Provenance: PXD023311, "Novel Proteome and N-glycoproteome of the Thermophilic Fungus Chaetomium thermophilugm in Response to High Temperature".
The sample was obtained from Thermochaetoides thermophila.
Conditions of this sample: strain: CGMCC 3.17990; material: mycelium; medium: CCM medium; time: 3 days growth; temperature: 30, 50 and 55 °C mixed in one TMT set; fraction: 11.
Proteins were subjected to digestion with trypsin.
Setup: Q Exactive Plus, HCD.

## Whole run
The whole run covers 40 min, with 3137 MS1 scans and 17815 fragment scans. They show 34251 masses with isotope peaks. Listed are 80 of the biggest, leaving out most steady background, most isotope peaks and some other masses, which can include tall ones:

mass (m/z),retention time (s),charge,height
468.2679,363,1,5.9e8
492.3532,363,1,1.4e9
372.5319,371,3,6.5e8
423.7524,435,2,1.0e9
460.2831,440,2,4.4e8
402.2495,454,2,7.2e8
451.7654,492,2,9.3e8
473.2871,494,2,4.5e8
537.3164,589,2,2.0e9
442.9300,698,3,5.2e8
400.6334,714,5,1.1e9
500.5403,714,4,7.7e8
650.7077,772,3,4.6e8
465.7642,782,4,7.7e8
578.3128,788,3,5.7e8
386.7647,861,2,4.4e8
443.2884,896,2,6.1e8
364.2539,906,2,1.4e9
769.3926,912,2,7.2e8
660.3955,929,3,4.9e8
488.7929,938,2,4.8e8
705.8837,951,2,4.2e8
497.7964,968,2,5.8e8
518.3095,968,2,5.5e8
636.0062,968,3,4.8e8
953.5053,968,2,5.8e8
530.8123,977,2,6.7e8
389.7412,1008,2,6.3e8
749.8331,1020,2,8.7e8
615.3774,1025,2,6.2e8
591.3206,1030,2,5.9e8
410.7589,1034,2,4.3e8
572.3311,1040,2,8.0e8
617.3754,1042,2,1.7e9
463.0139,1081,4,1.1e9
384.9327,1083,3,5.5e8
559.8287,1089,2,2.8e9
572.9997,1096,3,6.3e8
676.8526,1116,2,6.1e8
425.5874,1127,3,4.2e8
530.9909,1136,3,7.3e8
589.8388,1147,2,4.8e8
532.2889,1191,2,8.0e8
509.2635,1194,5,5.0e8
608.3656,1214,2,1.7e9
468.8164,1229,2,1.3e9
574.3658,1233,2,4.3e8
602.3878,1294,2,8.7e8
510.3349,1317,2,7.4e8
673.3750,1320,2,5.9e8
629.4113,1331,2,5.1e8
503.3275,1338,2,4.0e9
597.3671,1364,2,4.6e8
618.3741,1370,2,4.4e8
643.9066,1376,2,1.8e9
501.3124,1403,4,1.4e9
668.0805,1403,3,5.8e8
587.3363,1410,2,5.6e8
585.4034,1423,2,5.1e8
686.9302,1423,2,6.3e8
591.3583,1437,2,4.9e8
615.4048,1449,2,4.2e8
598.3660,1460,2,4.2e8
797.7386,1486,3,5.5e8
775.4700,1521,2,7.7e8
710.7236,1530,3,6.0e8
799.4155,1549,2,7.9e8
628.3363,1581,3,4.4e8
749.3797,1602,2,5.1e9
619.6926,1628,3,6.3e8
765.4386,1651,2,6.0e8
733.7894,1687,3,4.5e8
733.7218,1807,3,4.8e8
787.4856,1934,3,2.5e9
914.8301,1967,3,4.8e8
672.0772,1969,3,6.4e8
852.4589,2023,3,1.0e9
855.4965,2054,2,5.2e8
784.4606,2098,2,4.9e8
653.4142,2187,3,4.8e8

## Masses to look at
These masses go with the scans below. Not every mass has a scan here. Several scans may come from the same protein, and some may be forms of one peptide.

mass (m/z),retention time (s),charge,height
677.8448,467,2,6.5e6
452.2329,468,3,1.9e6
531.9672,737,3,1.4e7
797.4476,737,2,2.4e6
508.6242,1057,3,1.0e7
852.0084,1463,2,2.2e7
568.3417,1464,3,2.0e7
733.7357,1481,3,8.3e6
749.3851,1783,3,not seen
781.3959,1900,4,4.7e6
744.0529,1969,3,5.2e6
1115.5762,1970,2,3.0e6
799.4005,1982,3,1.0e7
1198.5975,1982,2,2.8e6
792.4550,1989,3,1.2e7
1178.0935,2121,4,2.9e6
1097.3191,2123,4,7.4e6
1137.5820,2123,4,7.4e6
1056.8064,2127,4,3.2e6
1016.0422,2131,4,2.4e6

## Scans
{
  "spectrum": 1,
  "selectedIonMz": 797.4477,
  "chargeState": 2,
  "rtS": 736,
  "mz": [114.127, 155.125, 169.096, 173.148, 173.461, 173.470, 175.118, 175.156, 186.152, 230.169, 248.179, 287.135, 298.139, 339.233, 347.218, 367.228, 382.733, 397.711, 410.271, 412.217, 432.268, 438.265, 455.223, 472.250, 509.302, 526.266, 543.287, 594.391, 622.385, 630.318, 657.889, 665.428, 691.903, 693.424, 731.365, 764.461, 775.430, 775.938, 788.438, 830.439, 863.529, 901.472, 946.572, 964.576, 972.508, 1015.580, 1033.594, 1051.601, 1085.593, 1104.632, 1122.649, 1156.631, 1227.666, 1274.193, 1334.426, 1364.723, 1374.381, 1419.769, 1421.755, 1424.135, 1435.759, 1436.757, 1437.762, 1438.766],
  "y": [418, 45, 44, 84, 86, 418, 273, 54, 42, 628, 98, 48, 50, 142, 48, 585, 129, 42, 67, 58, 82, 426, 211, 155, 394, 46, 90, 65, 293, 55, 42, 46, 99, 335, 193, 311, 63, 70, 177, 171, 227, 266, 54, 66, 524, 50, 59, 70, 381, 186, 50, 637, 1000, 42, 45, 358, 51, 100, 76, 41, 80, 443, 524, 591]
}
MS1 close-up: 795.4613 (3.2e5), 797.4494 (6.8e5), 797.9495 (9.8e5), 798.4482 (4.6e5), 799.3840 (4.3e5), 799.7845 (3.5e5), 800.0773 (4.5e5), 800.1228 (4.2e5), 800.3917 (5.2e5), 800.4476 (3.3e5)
Best match: [TMT6plex]-HAALAAVTSAPAER
P(correct): 0.99
Close rivals: nothing close
Protein: Amidohydrolase-related domain-containing protein (CTHT_0019320, G0S318, Chaetomium thermophilum)
Peak assignments: {"169.096": "int. AP", "175.118": "y1", "230.169": "cleaved tag", "287.135": "y2-NH3", "298.139": "int. PAE", "339.233": "a1", "367.228": "b1", "410.271": "a2", "432.268": "b7^2", "438.265": "b2", "455.223": "y4-NH3", "472.250": "y4", "509.302": "b3", "526.266": "y5-NH3", "543.287": "y5", "594.391": "a4", "622.385": "b4", "630.318": "y6", "665.428": "a5", "693.424": "b5", "731.365": "y7", "764.461": "b6", "788.438": "prec-H2O^2", "830.439": "y8", "863.529": "b7", "901.472": "y9", "946.572": "b8-H2O", "964.576": "b8", "972.508": "y10", "1033.594": "b9-H2O", "1051.601": "b9", "1085.593": "y11", "1104.632": "b10-H2O", "1122.649": "b10", "1156.631": "y12", "1227.666": "y13", "1419.769": "b13"}

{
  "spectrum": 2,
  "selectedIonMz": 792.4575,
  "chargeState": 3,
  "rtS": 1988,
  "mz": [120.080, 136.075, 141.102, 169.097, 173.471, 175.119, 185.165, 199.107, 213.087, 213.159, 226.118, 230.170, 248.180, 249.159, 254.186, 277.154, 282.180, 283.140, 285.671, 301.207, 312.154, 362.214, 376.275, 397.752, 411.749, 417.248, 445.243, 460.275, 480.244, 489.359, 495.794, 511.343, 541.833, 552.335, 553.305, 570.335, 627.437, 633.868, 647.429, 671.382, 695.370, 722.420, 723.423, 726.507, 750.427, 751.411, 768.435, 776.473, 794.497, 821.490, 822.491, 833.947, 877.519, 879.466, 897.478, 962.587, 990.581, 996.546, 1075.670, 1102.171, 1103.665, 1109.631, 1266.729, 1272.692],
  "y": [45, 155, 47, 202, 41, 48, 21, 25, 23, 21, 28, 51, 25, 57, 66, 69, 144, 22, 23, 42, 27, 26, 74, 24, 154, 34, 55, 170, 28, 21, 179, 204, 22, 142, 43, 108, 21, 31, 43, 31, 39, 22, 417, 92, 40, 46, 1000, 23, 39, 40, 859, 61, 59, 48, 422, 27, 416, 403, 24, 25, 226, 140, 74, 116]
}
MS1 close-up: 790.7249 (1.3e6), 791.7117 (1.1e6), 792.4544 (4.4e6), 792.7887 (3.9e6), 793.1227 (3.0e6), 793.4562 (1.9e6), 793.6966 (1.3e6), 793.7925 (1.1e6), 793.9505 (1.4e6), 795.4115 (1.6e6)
Best match: [TMT6plex]-APIPDVPAIYLVEPTPANLR
P(correct): 0.99
Close rivals: nothing close
Protein: Uncharacterized protein (CTHT_0062650, G0SE67, Chaetomium thermophilum)
Peak assignments: {"136.075": "imm. Y", "141.102": "int. PA-CO", "169.097": "int. PA", "175.119": "y1", "185.165": "int. LV-CO", "199.107": "int. PT", "213.087": "int. PD", "213.159": "int. LV", "230.170": "cleaved tag", "249.159": "int. IY-CO", "277.154": "int. IY", "282.180": "int. PAI", "283.140": "int. PAN", "285.671": "y5^2", "301.207": "b1", "312.154": "int. PDV", "445.243": "int. PAIY", "480.244": "int. PDVPA", "511.343": "b3", "553.305": "y5-NH3", "570.335": "y5", "671.382": "y6", "723.423": "b5", "750.427": "y7-H2O", "751.411": "y7-NH3", "768.435": "y7", "794.497": "a6", "822.491": "b6", "879.466": "y8-H2O", "897.478": "y8", "962.587": "a8", "990.581": "b8", "996.546": "y9", "1075.670": "a9", "1103.665": "b9", "1109.631": "y10", "1266.729": "b10", "1272.692": "y11"}

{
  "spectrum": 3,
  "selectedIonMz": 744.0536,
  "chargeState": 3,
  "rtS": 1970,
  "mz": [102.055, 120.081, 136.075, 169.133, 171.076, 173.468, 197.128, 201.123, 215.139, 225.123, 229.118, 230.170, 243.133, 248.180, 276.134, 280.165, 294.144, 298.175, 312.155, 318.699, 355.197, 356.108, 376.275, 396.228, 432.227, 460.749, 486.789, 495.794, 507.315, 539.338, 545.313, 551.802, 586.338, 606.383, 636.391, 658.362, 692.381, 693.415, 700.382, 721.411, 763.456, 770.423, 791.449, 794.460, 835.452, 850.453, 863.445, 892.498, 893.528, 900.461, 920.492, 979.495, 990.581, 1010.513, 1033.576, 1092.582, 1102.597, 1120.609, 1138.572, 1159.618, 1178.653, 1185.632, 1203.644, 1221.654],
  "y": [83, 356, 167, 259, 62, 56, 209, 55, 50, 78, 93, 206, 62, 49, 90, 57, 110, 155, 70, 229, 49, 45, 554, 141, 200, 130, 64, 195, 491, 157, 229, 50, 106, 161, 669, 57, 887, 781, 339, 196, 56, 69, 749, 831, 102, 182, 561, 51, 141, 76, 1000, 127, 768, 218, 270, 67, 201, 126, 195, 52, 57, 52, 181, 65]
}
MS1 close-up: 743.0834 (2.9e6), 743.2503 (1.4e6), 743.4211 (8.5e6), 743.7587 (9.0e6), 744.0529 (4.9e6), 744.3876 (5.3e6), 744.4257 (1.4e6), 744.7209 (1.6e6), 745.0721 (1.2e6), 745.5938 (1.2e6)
Best match: [TMT6plex]-QLDNYFQLEEDVMK[TMT6plex]
P(correct): 0.99
Close rivals: nothing close
Protein: Uncharacterized protein (CTHT_0062650, G0SE67, Chaetomium thermophilum)
Peak assignments: {"102.055": "imm. E", "120.081": "imm. F", "136.075": "imm. Y", "230.170": "cleaved tag", "376.275": "y1", "507.315": "y2", "586.338": "b3", "606.383": "y3", "700.382": "b4", "721.411": "y4", "835.452": "a5", "850.453": "y5", "863.445": "b5", "979.495": "y6", "1010.513": "b6", "1092.582": "y7", "1138.572": "b7"}

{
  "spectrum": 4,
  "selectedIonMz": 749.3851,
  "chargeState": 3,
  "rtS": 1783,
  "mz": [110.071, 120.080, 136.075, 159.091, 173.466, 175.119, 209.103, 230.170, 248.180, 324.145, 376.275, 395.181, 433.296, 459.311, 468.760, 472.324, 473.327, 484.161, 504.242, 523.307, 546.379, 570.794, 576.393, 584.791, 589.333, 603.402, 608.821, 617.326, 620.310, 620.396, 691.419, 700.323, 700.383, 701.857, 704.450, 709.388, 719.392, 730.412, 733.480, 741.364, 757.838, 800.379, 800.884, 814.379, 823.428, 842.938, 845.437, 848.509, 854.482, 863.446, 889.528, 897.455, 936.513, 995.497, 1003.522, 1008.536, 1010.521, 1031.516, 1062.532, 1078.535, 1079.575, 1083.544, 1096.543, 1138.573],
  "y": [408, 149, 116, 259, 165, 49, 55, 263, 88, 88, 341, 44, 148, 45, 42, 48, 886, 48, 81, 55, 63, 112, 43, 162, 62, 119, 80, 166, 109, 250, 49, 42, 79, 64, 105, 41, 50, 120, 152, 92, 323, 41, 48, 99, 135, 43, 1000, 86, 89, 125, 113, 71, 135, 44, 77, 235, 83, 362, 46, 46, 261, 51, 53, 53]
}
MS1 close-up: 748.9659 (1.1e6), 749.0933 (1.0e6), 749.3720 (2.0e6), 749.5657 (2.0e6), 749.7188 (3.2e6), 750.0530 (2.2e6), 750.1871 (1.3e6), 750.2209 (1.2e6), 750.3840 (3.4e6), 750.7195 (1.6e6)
Compared with scan 3, this peptide measures about 15.99 Da heavier. Recurring here: that scan's b4, b5, b6, b7 and y1. Shifted by that mass: that scan's y2 to 523.307, y6 to 995.497.
Best match: [TMT6plex]-QLDNYFQLEEDVM[Oxidation]K[TMT6plex]
P(correct): 0.99
Close rivals: nothing close
Protein: Uncharacterized protein (CTHT_0062650, G0SE67, Chaetomium thermophilum)
Peak assignments: {"120.080": "imm. F", "136.075": "imm. Y", "230.170": "cleaved tag", "376.275": "y1", "459.311": "y2-CH4SO", "523.307": "y2", "700.383": "b4", "719.392": "y4-H2O", "845.437": "b5-H2O", "863.446": "b5", "995.497": "y6", "1010.521": "b6", "1138.573": "b7"}

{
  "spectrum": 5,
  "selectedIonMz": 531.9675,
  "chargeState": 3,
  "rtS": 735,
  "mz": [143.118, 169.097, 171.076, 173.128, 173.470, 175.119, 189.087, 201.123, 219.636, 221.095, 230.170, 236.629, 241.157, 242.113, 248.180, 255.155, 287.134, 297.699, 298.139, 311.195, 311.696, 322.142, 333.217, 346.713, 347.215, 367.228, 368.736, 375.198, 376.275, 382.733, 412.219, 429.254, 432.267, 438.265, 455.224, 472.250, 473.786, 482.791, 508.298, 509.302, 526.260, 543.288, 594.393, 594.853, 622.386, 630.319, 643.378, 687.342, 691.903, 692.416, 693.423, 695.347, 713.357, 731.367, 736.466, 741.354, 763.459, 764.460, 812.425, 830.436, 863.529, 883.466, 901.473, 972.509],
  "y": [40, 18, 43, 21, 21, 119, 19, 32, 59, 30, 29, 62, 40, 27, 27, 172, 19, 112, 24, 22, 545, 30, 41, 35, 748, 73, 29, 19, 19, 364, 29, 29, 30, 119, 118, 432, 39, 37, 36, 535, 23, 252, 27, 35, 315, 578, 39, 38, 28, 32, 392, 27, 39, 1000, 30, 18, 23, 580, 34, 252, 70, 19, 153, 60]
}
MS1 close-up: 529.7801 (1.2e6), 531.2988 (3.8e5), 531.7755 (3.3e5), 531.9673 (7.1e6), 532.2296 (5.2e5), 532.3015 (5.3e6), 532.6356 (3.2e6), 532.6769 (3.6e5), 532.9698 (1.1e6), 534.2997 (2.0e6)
Same neutral mass as scan 1, in a different charge state and at about the same time. The peaks in common include that scan's y1, y4, y5, y6, y7, y8, y9 and y10.
Best match: [TMT6plex]-HAALAAVTSAPAER
P(correct): 0.99
Close rivals: nothing close
Protein: Amidohydrolase-related domain-containing protein (CTHT_0019320, G0S318, Chaetomium thermophilum)
Peak assignments: {"169.097": "int. AP", "171.076": "int. TS-H2O", "173.128": "int. VT-CO", "175.119": "y1", "189.087": "int. TS", "201.123": "int. VT", "219.636": "b2^2", "230.170": "cleaved tag", "236.629": "y4^2", "255.155": "b3^2", "287.134": "y2-NH3", "298.139": "int. PAE", "311.696": "b4^2", "347.215": "b5^2", "367.228": "b1", "375.198": "y3", "382.733": "b6^2", "432.267": "b7^2", "438.265": "b2", "455.224": "y4-NH3", "472.250": "y4", "473.786": "b8-H2O^2", "482.791": "b8^2", "509.302": "b3", "526.260": "y5-NH3", "543.288": "y5", "594.393": "a4", "622.386": "b4", "630.319": "y6", "693.423": "b5", "713.357": "y7-H2O", "731.367": "y7", "736.466": "a6", "764.460": "b6", "812.425": "y8-H2O", "830.436": "y8", "863.529": "b7", "883.466": "y9-H2O", "901.473": "y9", "972.509": "y10"}

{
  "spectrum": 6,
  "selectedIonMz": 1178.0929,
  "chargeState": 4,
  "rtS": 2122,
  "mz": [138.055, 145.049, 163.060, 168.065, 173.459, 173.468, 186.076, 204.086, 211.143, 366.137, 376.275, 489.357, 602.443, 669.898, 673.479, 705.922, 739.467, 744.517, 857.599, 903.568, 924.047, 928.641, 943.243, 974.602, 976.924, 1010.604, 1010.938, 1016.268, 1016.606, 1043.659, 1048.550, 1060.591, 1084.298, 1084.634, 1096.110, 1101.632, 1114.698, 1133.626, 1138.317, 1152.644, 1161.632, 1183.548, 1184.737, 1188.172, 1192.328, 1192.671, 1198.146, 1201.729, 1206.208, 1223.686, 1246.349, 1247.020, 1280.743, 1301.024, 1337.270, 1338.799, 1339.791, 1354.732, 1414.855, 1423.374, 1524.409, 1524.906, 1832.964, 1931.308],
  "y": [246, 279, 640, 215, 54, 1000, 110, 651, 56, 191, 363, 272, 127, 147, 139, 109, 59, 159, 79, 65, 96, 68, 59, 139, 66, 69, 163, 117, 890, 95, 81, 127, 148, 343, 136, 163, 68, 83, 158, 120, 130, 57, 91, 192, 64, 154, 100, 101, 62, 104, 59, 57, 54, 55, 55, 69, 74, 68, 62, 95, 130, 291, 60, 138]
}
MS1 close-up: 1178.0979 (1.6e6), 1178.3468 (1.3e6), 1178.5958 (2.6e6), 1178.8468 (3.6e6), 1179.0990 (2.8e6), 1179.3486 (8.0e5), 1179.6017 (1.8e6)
Best match: [TMT6plex]-LVAN[Glycan:HexNAc2Hex9]GTLPLVVTVHSADAIAALLK[TMT6plex]
P(correct): 0.90
Close rivals: nothing close
Protein: Amidohydrolase-related domain-containing protein (CTHT_0019320, G0S318, Chaetomium thermophilum)
Peak assignments: {"138.055": "ox HexNAc fragment", "168.065": "ox HexNAc-2H2O", "186.076": "ox HexNAc-H2O", "204.086": "ox HexNAc", "211.143": "int. LP", "366.137": "ox HexHexNAc", "376.275": "y1", "489.357": "y2", "602.443": "y3", "669.898": "y11^2", "673.479": "y4", "744.517": "y5", "857.599": "y6", "928.641": "y7", "1016.606": "Y1^3", "1043.659": "y8", "1084.298": "Y2^3", "1084.634": "Y2^3 13C", "1114.698": "y9", "1138.317": "Y3^3", "1192.328": "Y4^3", "1192.671": "Y4^3 13C", "1201.729": "y10", "1246.349": "Y5^3", "1338.799": "y11", "1339.791": "y11 13C", "1524.409": "Y1^2", "1524.906": "Y1^2 13C"}

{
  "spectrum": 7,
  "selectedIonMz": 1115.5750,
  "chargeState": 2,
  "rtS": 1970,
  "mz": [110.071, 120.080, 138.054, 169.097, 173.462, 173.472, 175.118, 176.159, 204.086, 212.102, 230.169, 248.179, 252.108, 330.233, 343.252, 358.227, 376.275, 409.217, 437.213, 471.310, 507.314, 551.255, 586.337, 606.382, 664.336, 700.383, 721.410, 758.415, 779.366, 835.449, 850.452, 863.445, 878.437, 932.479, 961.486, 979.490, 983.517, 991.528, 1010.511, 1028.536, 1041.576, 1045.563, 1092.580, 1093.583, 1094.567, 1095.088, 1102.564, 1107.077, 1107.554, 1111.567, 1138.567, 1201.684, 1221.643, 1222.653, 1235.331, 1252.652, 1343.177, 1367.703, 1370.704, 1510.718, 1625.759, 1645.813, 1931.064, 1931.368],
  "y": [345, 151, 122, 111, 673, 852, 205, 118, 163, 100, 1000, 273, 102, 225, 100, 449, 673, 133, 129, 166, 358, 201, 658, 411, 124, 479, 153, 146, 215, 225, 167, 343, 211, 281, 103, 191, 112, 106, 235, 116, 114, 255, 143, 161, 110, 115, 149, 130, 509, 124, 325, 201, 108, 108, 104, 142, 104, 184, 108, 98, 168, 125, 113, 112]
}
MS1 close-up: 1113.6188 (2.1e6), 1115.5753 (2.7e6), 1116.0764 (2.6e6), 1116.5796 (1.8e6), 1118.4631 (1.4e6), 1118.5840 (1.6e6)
The same neutral mass as scan 3, in a different charge state and at about the same time. Recurring here: that scan's b7, y1, y2, y3, y4, y5, y6 and y7.
Best match: [TMT6plex]-QLDNYFQLEEDVMK[TMT6plex]
P(correct): 0.99
Close rivals: nothing close
Protein: Uncharacterized protein (CTHT_0062650, G0SE67, Chaetomium thermophilum)
Peak assignments: {"120.080": "imm. F", "230.169": "cleaved tag", "330.233": "a1", "358.227": "b1", "376.275": "y1", "471.310": "b2", "507.314": "y2", "586.337": "b3", "606.382": "y3", "700.383": "b4", "721.410": "y4", "835.449": "a5", "850.452": "y5", "863.445": "b5", "961.486": "y6-H2O", "979.490": "y6", "1010.511": "b6", "1092.580": "y7", "1093.583": "y7 13C", "1138.567": "b7", "1367.703": "y9"}

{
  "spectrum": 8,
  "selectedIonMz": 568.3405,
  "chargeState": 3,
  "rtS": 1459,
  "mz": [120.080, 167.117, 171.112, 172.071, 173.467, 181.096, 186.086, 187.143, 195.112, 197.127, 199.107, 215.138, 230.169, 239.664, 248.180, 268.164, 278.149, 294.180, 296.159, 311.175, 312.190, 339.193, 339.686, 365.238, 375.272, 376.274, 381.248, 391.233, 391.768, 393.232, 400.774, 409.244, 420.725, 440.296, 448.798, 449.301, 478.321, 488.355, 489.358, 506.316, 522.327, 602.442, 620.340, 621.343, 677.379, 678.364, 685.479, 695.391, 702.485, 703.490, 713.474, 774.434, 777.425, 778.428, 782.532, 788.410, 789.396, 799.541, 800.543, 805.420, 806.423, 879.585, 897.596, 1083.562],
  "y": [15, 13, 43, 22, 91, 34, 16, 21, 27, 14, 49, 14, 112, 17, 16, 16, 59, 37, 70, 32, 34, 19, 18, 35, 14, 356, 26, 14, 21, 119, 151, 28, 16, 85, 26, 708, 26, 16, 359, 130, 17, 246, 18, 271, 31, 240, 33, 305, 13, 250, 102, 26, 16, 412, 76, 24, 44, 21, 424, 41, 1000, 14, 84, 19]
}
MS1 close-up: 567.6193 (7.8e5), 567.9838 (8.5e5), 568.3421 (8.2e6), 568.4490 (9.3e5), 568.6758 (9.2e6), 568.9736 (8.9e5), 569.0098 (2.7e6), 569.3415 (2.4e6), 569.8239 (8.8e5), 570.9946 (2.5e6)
Best match: [TMT6plex]-YIDGQPPTLIK[TMT6plex]
P(correct): 0.99
Close rivals: nothing close
Protein: Amidohydrolase-related domain-containing protein (CTHT_0019320, G0S318, Chaetomium thermophilum)
Peak assignments: {"167.117": "int. PP-CO", "171.112": "int. PT-CO", "181.096": "int. PT-H2O", "186.086": "int. GQ", "187.143": "int. TL-CO", "195.112": "int. PP", "197.127": "int. TL-H2O", "199.107": "int. PT", "215.138": "int. TL", "230.169": "cleaved tag", "278.149": "int. PPT-H2O", "294.180": "int. PTL-H2O", "296.159": "int. PPT", "312.190": "int. PTL", "365.238": "a1", "376.274": "y1", "391.768": "y5-H2O^2", "393.232": "b1", "400.774": "y5^2", "409.244": "int. PPTL", "440.296": "y6-H2O^2", "449.301": "y6^2", "478.321": "a2", "489.358": "y2", "506.316": "b2", "522.327": "int. PPTLI", "602.442": "y3", "621.343": "b3", "678.364": "b4", "685.479": "y4-H2O", "703.490": "y4", "778.428": "a5", "782.532": "y5-H2O", "788.410": "b5-H2O", "789.396": "b5-NH3", "800.543": "y5", "806.423": "b5", "879.585": "y6-H2O", "897.596": "y6", "1083.562": "b8-H2O"}

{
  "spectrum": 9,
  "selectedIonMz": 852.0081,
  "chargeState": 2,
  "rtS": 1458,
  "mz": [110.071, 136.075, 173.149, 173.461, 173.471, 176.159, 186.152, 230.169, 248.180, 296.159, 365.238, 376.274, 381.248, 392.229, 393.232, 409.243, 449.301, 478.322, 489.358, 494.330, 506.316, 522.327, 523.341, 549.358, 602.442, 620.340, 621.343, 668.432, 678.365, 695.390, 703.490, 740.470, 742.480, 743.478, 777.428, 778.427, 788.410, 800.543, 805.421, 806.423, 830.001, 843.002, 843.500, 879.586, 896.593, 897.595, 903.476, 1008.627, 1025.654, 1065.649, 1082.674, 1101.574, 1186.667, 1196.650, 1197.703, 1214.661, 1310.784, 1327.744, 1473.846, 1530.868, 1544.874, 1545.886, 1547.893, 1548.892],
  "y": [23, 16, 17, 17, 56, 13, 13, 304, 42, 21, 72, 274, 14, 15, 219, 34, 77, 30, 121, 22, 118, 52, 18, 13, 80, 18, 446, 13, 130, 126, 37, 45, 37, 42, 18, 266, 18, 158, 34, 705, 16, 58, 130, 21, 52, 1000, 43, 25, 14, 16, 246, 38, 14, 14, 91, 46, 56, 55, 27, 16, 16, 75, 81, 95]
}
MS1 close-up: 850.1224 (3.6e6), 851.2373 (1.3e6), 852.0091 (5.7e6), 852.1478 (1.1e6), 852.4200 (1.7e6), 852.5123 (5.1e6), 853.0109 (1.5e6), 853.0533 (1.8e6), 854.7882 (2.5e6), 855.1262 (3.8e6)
The same neutral mass as scan 8, in a different charge state and at about the same time. Shared peaks include scan 8's b5, y1, y2, y3, y4, y5, y6 and y6^2.
Best match: [TMT6plex]-YIDGQPPTLIK[TMT6plex]
P(correct): 0.99
Close rivals: nothing close
Protein: Amidohydrolase-related domain-containing protein (CTHT_0019320, G0S318, Chaetomium thermophilum)
Peak assignments: {"136.075": "imm. Y", "230.169": "cleaved tag", "296.159": "int. PPT", "365.238": "a1", "376.274": "y1", "393.232": "b1", "409.243": "int. PPTL", "449.301": "y6^2", "478.322": "a2", "489.358": "y2", "506.316": "b2", "522.327": "int. PPTLI", "602.442": "y3", "621.343": "b3", "678.365": "b4", "703.490": "y4", "778.427": "a5", "788.410": "b5-H2O", "800.543": "y5", "806.423": "b5", "843.002": "prec-H2O^2", "843.500": "prec-NH3^2", "879.586": "y6-H2O", "897.595": "y6", "903.476": "b6", "1008.627": "y7-NH3", "1025.654": "y7", "1065.649": "y8-NH3", "1082.674": "y8", "1101.574": "b8", "1186.667": "a9", "1196.650": "b9-H2O", "1197.703": "y9", "1214.661": "b9", "1310.784": "y10", "1327.744": "b10"}

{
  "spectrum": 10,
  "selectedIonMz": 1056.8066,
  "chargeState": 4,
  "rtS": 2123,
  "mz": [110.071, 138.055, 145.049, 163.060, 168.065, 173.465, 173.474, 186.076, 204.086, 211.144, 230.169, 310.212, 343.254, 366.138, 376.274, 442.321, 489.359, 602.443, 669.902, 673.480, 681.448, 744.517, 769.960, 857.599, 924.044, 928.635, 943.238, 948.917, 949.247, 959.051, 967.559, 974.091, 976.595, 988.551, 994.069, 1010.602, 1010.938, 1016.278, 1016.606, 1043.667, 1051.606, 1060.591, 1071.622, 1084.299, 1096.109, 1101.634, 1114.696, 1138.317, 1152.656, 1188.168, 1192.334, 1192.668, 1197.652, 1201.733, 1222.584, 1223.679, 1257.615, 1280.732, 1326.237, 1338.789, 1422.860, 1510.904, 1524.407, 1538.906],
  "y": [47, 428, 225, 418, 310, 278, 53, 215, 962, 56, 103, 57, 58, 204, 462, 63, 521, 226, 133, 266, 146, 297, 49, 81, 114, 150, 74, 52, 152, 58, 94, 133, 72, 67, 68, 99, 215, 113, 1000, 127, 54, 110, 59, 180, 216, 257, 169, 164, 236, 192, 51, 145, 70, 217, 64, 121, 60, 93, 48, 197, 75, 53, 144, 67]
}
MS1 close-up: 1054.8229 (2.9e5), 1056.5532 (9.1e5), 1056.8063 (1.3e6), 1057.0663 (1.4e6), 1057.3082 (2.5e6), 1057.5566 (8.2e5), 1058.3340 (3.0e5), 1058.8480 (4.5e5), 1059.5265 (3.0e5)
Best match: [TMT6plex]-LVAN[Glycan:HexNAc2Hex6]GTLPLVVTVHSADAIAALLK[TMT6plex] with an M+1 precursor
P(correct): 0.90
Close rivals: nothing close
Protein: Amidohydrolase-related domain-containing protein (CTHT_0019320, G0S318, Chaetomium thermophilum)
Peak assignments: {"110.071": "imm. H", "138.055": "ox HexNAc fragment", "168.065": "ox HexNAc-2H2O", "186.076": "ox HexNAc-H2O", "204.086": "ox HexNAc", "211.144": "int. LP", "230.169": "cleaved tag", "310.212": "int. PLV", "343.254": "b1", "366.138": "ox HexHexNAc", "376.274": "y1", "442.321": "b2", "489.359": "y2", "602.443": "y3", "669.902": "y11^2", "673.480": "y4", "744.517": "y5", "769.960": "y13^2", "857.599": "y6", "928.635": "y7", "948.917": "Y0^3", "949.247": "Y0^3 13C", "959.051": "b17^2", "974.091": "y17^2", "1016.606": "Y1^3", "1043.667": "y8", "1084.299": "Y2^3", "1114.696": "y9", "1138.317": "Y3^3", "1192.334": "Y4^3", "1192.668": "Y4^3 13C", "1201.733": "y10", "1338.789": "y11", "1422.860": "Y0^2", "1524.407": "Y1^2", "1538.906": "y13"}

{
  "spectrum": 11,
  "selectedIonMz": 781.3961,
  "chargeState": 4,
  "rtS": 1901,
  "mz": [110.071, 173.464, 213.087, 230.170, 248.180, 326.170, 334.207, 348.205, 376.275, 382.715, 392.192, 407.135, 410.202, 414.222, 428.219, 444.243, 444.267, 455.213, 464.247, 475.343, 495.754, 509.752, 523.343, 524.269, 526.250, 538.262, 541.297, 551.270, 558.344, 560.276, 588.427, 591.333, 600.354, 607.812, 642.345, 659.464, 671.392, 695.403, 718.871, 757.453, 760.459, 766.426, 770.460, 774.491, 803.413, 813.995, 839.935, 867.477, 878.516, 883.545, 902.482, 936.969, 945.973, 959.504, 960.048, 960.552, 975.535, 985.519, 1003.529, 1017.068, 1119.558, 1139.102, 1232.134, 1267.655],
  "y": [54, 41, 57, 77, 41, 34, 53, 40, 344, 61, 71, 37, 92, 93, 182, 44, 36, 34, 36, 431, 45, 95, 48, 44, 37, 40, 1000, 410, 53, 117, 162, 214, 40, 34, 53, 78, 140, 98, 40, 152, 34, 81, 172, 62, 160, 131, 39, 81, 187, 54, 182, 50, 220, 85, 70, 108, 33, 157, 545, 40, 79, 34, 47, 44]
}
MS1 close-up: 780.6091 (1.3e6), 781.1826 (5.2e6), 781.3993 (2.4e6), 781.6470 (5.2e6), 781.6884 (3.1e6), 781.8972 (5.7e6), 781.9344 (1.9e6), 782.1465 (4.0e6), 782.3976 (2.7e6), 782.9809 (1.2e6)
Best match: [TMT6plex]-LNTHC[Carbamidomethyl]YTIPDLEAFVDHTNEFK[TMT6plex]
P(correct): 0.99
Close rivals: nothing close
Protein: Amidohydrolase-related domain-containing protein (CTHT_0019320, G0S318, Chaetomium thermophilum)
Peak assignments: {"110.071": "imm. H", "230.170": "cleaved tag", "326.170": "int. IPD", "348.205": "b4^2", "376.275": "y1", "428.219": "b5^2", "455.213": "int. PDLE", "509.752": "b6^2", "523.343": "y2", "526.250": "int. PDLEA", "551.270": "b7-H2O^2", "558.344": "b3", "560.276": "b7^2", "607.812": "b8-H2O^2", "695.403": "b4", "718.871": "y10^2", "766.426": "y4", "839.935": "y12^2", "867.477": "y5", "936.969": "y14-H2O^2", "945.973": "y14^2"}

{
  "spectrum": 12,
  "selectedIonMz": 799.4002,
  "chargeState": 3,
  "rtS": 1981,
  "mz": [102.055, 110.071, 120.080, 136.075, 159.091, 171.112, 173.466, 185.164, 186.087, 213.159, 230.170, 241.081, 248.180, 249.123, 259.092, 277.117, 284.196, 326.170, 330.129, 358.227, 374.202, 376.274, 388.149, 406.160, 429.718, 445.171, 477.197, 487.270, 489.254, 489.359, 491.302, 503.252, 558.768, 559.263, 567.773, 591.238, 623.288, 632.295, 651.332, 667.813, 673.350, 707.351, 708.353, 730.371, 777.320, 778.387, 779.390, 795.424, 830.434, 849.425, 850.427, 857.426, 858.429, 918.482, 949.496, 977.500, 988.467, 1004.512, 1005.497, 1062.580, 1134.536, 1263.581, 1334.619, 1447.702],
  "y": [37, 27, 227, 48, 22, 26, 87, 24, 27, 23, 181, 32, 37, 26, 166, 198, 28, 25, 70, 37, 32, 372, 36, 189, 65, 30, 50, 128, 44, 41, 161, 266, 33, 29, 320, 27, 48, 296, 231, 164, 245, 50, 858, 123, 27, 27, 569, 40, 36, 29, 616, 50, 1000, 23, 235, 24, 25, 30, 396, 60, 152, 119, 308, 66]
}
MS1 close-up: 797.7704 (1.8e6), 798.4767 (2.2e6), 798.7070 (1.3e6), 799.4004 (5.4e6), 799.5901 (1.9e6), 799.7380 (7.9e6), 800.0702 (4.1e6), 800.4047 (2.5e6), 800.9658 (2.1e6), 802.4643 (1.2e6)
Best match: [TMT6plex]-QEWGQFEEALVAAGC[Carbamidomethyl]DK[TMT6plex]
P(correct): 0.99
Close rivals: nothing close
Protein: Uncharacterized protein (CTHT_0062650, G0SE67, Chaetomium thermophilum)
Peak assignments: {"102.055": "imm. E", "120.080": "imm. F", "159.091": "imm. W", "171.112": "int. VA", "185.164": "int. LV-CO", "186.087": "int. GQ", "213.159": "int. LV", "230.170": "cleaved tag", "241.081": "int. EE-H2O", "249.123": "int. FE-CO", "259.092": "int. EE", "277.117": "int. FE", "284.196": "int. ALV", "326.170": "y3^2", "330.129": "int. EEA", "358.227": "b1", "376.274": "y1", "388.149": "int. FEE-H2O", "406.160": "int. FEE", "477.197": "int. FEEA", "487.270": "b2", "491.302": "y2", "651.332": "y3", "673.350": "b3", "708.353": "y4", "730.371": "b4", "779.390": "y5", "830.434": "a5", "850.427": "y6", "858.429": "b5", "949.496": "y7", "977.500": "a6", "988.467": "b6-NH3", "1005.497": "b6", "1062.580": "y8", "1134.536": "b7", "1263.581": "b8", "1334.619": "b9", "1447.702": "b10"}

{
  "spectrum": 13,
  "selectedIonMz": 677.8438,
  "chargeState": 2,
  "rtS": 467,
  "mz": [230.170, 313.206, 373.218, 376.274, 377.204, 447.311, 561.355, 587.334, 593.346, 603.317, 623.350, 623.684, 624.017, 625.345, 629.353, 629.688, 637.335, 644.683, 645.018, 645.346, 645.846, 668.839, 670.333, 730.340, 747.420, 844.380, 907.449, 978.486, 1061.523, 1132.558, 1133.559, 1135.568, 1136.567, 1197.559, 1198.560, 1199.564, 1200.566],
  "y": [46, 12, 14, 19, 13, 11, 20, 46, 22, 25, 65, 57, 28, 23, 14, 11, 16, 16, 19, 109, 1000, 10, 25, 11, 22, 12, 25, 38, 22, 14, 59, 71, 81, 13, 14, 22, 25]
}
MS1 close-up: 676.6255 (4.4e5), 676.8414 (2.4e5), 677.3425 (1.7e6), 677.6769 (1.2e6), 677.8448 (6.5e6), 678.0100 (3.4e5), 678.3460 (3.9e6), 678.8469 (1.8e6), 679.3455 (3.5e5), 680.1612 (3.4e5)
Best match: [TMT6plex]-M[Oxidation]AC[Carbamidomethyl]GENAK[TMT6plex]
P(correct): 0.90
Close rivals: nothing close
Protein: Amidohydrolase-related domain-containing protein (CTHT_0019320, G0S318, Chaetomium thermophilum)
Peak assignments: {"230.170": "cleaved tag", "376.274": "y1", "377.204": "b1", "447.311": "y2", "561.355": "y3", "645.846": "prec-CH4SO^2", "668.839": "prec-H2O^2", "730.340": "b5-CH4SO", "747.420": "y5", "844.380": "b6-CH4SO", "907.449": "y6", "978.486": "y7"}

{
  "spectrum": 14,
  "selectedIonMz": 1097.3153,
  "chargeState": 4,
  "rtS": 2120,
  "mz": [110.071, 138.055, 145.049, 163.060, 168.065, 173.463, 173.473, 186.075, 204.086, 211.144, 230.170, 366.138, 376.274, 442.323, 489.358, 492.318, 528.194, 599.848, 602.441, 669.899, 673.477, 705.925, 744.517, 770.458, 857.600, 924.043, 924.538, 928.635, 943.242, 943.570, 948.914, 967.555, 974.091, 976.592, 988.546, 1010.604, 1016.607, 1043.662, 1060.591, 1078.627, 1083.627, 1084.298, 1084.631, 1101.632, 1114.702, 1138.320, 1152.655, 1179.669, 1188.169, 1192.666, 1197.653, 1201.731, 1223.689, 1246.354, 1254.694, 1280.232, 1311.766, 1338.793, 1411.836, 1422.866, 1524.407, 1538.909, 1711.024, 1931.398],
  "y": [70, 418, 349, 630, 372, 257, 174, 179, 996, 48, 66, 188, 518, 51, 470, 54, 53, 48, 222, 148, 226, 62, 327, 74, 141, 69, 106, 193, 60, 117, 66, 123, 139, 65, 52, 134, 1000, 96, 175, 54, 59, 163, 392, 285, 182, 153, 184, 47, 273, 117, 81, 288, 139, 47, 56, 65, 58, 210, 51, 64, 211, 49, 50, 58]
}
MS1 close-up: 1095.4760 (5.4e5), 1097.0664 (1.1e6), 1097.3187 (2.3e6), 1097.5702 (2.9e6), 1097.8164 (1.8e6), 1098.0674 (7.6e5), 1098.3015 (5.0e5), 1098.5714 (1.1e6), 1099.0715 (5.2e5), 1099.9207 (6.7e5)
Best match: [TMT6plex]-LVAN[Glycan:HexNAc2Hex7]GTLPLVVTVHSADAIAALLK[TMT6plex] with an M+1 precursor
P(correct): 0.90
Close rivals: nothing close
Protein: Amidohydrolase-related domain-containing protein (CTHT_0019320, G0S318, Chaetomium thermophilum)
Peak assignments: {"110.071": "imm. H", "138.055": "ox HexNAc fragment", "168.065": "ox HexNAc-2H2O", "186.075": "ox HexNAc-H2O", "204.086": "ox HexNAc", "211.144": "int. LP", "230.170": "cleaved tag", "366.138": "ox HexHexNAc", "376.274": "y1", "442.323": "b2", "489.358": "y2", "528.194": "ox Hex2HexNAc", "602.441": "y3", "669.899": "y11^2", "673.477": "y4", "744.517": "y5", "857.600": "y6", "928.635": "y7", "948.914": "Y0^3", "974.091": "y17^2", "1016.607": "Y1^3", "1043.662": "y8", "1084.298": "Y2^3", "1084.631": "Y2^3 13C", "1114.702": "y9", "1138.320": "Y3^3", "1201.731": "y10", "1246.354": "Y5^3", "1338.793": "y11", "1422.866": "Y0^2", "1524.407": "Y1^2", "1538.909": "y13"}

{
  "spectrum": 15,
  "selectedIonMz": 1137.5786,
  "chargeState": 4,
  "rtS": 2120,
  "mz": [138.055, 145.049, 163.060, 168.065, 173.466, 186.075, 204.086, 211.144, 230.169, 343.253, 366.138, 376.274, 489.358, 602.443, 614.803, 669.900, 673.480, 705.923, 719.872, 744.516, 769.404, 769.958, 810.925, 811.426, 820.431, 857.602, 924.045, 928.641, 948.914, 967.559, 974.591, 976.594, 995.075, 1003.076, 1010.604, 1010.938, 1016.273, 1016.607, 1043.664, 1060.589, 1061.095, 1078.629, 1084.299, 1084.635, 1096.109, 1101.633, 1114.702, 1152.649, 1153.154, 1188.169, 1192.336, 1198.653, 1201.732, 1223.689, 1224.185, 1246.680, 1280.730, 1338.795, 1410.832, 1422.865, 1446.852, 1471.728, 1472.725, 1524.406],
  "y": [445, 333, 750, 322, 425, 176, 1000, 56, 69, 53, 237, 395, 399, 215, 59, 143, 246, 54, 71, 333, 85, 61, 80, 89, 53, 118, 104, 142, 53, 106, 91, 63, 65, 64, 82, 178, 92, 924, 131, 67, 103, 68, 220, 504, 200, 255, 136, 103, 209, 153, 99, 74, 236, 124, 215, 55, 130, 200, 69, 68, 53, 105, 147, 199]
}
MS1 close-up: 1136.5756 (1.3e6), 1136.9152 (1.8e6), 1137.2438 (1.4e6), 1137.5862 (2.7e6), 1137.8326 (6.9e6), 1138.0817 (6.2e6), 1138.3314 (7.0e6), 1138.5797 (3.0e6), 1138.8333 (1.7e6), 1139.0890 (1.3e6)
Best match: [TMT6plex]-LVAN[Glycan:HexNAc2Hex8]GTLPLVVTVHSADAIAALLK[TMT6plex]
P(correct): 0.90
Close rivals: nothing close
Protein: Amidohydrolase-related domain-containing protein (CTHT_0019320, G0S318, Chaetomium thermophilum)
Peak assignments: {"138.055": "ox HexNAc fragment", "168.065": "ox HexNAc-2H2O", "186.075": "ox HexNAc-H2O", "204.086": "ox HexNAc", "211.144": "int. LP", "230.169": "cleaved tag", "343.253": "b1", "366.138": "ox HexHexNAc", "376.274": "y1", "489.358": "y2", "602.443": "y3", "669.900": "y11^2", "673.480": "y4", "744.516": "y5", "769.958": "y13^2", "857.602": "y6", "928.641": "y7", "948.914": "Y0^3", "1016.607": "Y1^3", "1043.664": "y8", "1084.299": "Y2^3", "1084.635": "Y2^3 13C", "1114.702": "y9", "1192.336": "Y4^3", "1201.732": "y10", "1338.795": "y11", "1422.865": "Y0^2", "1524.406": "Y1^2"}

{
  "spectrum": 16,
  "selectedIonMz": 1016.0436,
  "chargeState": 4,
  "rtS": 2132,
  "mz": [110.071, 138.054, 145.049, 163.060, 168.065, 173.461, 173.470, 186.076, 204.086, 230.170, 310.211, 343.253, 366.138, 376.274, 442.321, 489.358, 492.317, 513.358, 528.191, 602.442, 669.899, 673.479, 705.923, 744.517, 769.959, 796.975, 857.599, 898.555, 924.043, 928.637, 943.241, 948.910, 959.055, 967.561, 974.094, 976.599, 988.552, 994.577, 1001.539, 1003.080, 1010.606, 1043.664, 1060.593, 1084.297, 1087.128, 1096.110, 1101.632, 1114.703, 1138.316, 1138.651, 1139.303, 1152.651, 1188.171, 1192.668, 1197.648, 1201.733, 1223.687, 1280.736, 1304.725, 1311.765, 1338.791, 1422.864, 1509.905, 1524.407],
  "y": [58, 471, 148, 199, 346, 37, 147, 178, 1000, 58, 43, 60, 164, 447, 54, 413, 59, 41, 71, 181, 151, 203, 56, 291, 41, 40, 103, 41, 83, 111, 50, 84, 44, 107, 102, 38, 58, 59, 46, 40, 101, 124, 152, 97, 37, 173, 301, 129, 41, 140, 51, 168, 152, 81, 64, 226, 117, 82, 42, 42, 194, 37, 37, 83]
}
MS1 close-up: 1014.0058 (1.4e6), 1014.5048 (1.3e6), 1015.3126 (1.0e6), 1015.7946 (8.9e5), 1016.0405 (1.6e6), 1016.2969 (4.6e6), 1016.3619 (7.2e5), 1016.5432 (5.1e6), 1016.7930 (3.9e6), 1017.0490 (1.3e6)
Best match: [TMT6plex]-LVAN[Glycan:HexNAc2Hex5]GTLPLVVTVHSADAIAALLK[TMT6plex]
P(correct): 0.90
Close rivals: nothing close
Protein: Amidohydrolase-related domain-containing protein (CTHT_0019320, G0S318, Chaetomium thermophilum)
Peak assignments: {"110.071": "imm. H", "138.054": "ox HexNAc fragment", "168.065": "ox HexNAc-2H2O", "186.076": "ox HexNAc-H2O", "204.086": "ox HexNAc", "230.170": "cleaved tag", "310.211": "int. PLV", "343.253": "b1", "366.138": "ox HexHexNAc", "376.274": "y1", "442.321": "b2", "489.358": "y2", "513.358": "b3", "528.191": "ox Hex2HexNAc", "602.442": "y3", "669.899": "y11^2", "673.479": "y4", "744.517": "y5", "769.959": "y13^2", "857.599": "y6", "898.555": "b7", "928.637": "y7", "948.910": "Y0^3", "959.055": "b17^2", "974.094": "y17^2", "994.577": "b18^2", "1043.664": "y8", "1084.297": "Y2^3", "1114.703": "y9", "1138.316": "Y3^3", "1138.651": "Y3^3 13C", "1201.733": "y10", "1338.791": "y11", "1422.864": "Y0^2", "1524.407": "Y1^2"}

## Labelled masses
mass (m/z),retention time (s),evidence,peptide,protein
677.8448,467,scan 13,[TMT6plex]-M[Oxidation]AC[Carbamidomethyl]GENAK[TMT6plex],Amidohydrolase-related domain-containing protein (G0S318)
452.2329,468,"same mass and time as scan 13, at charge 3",[TMT6plex]-M[Oxidation]AC[Carbamidomethyl]GENAK[TMT6plex],Amidohydrolase-related domain-containing protein (G0S318)
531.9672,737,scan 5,[TMT6plex]-HAALAAVTSAPAER,Amidohydrolase-related domain-containing protein (G0S318)
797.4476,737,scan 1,[TMT6plex]-HAALAAVTSAPAER,Amidohydrolase-related domain-containing protein (G0S318)
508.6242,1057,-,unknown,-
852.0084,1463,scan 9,[TMT6plex]-YIDGQPPTLIK[TMT6plex],Amidohydrolase-related domain-containing protein (G0S318)
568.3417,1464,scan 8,[TMT6plex]-YIDGQPPTLIK[TMT6plex],Amidohydrolase-related domain-containing protein (G0S318)
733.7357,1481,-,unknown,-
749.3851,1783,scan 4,[TMT6plex]-QLDNYFQLEEDVM[Oxidation]K[TMT6plex],Uncharacterized protein (G0SE67)
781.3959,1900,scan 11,[TMT6plex]-LNTHC[Carbamidomethyl]YTIPDLEAFVDHTNEFK[TMT6plex],Amidohydrolase-related domain-containing protein (G0S318)
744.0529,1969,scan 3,[TMT6plex]-QLDNYFQLEEDVMK[TMT6plex],Uncharacterized protein (G0SE67)
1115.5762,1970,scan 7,[TMT6plex]-QLDNYFQLEEDVMK[TMT6plex],Uncharacterized protein (G0SE67)
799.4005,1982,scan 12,[TMT6plex]-QEWGQFEEALVAAGC[Carbamidomethyl]DK[TMT6plex],Uncharacterized protein (G0SE67)
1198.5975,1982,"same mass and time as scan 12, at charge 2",[TMT6plex]-QEWGQFEEALVAAGC[Carbamidomethyl]DK[TMT6plex],Uncharacterized protein (G0SE67)
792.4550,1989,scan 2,[TMT6plex]-APIPDVPAIYLVEPTPANLR,Uncharacterized protein (G0SE67)
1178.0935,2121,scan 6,[TMT6plex]-LVAN[Glycan:HexNAc2Hex9]GTLPLVVTVHSADAIAALLK[TMT6plex],Amidohydrolase-related domain-containing protein (G0S318)
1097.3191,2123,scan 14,[TMT6plex]-LVAN[Glycan:HexNAc2Hex7]GTLPLVVTVHSADAIAALLK[TMT6plex] with an M+1 precursor,Amidohydrolase-related domain-containing protein (G0S318)
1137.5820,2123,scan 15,[TMT6plex]-LVAN[Glycan:HexNAc2Hex8]GTLPLVVTVHSADAIAALLK[TMT6plex],Amidohydrolase-related domain-containing protein (G0S318)
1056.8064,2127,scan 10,[TMT6plex]-LVAN[Glycan:HexNAc2Hex6]GTLPLVVTVHSADAIAALLK[TMT6plex] with an M+1 precursor,Amidohydrolase-related domain-containing protein (G0S318)
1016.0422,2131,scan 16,[TMT6plex]-LVAN[Glycan:HexNAc2Hex5]GTLPLVVTVHSADAIAALLK[TMT6plex],Amidohydrolase-related domain-containing protein (G0S318)

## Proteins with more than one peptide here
- Scans 1, 5, 6, 8, 9, 10, 11, 13, 14, 15 and 16: 5 peptides of Amidohydrolase-related domain-containing protein (CTHT_0019320, G0S318, Chaetomium thermophilum). These scans cover residues 112-122, 294-301, 374-395, 502-515 and 798-821 of its 984 residues.
- Scans 2, 3, 4, 7 and 12: 3 peptides of Uncharacterized protein (CTHT_0062650, G0SE67, Chaetomium thermophilum). These scans cover residues 92-111, 420-433 and 472-488 of its 716 residues.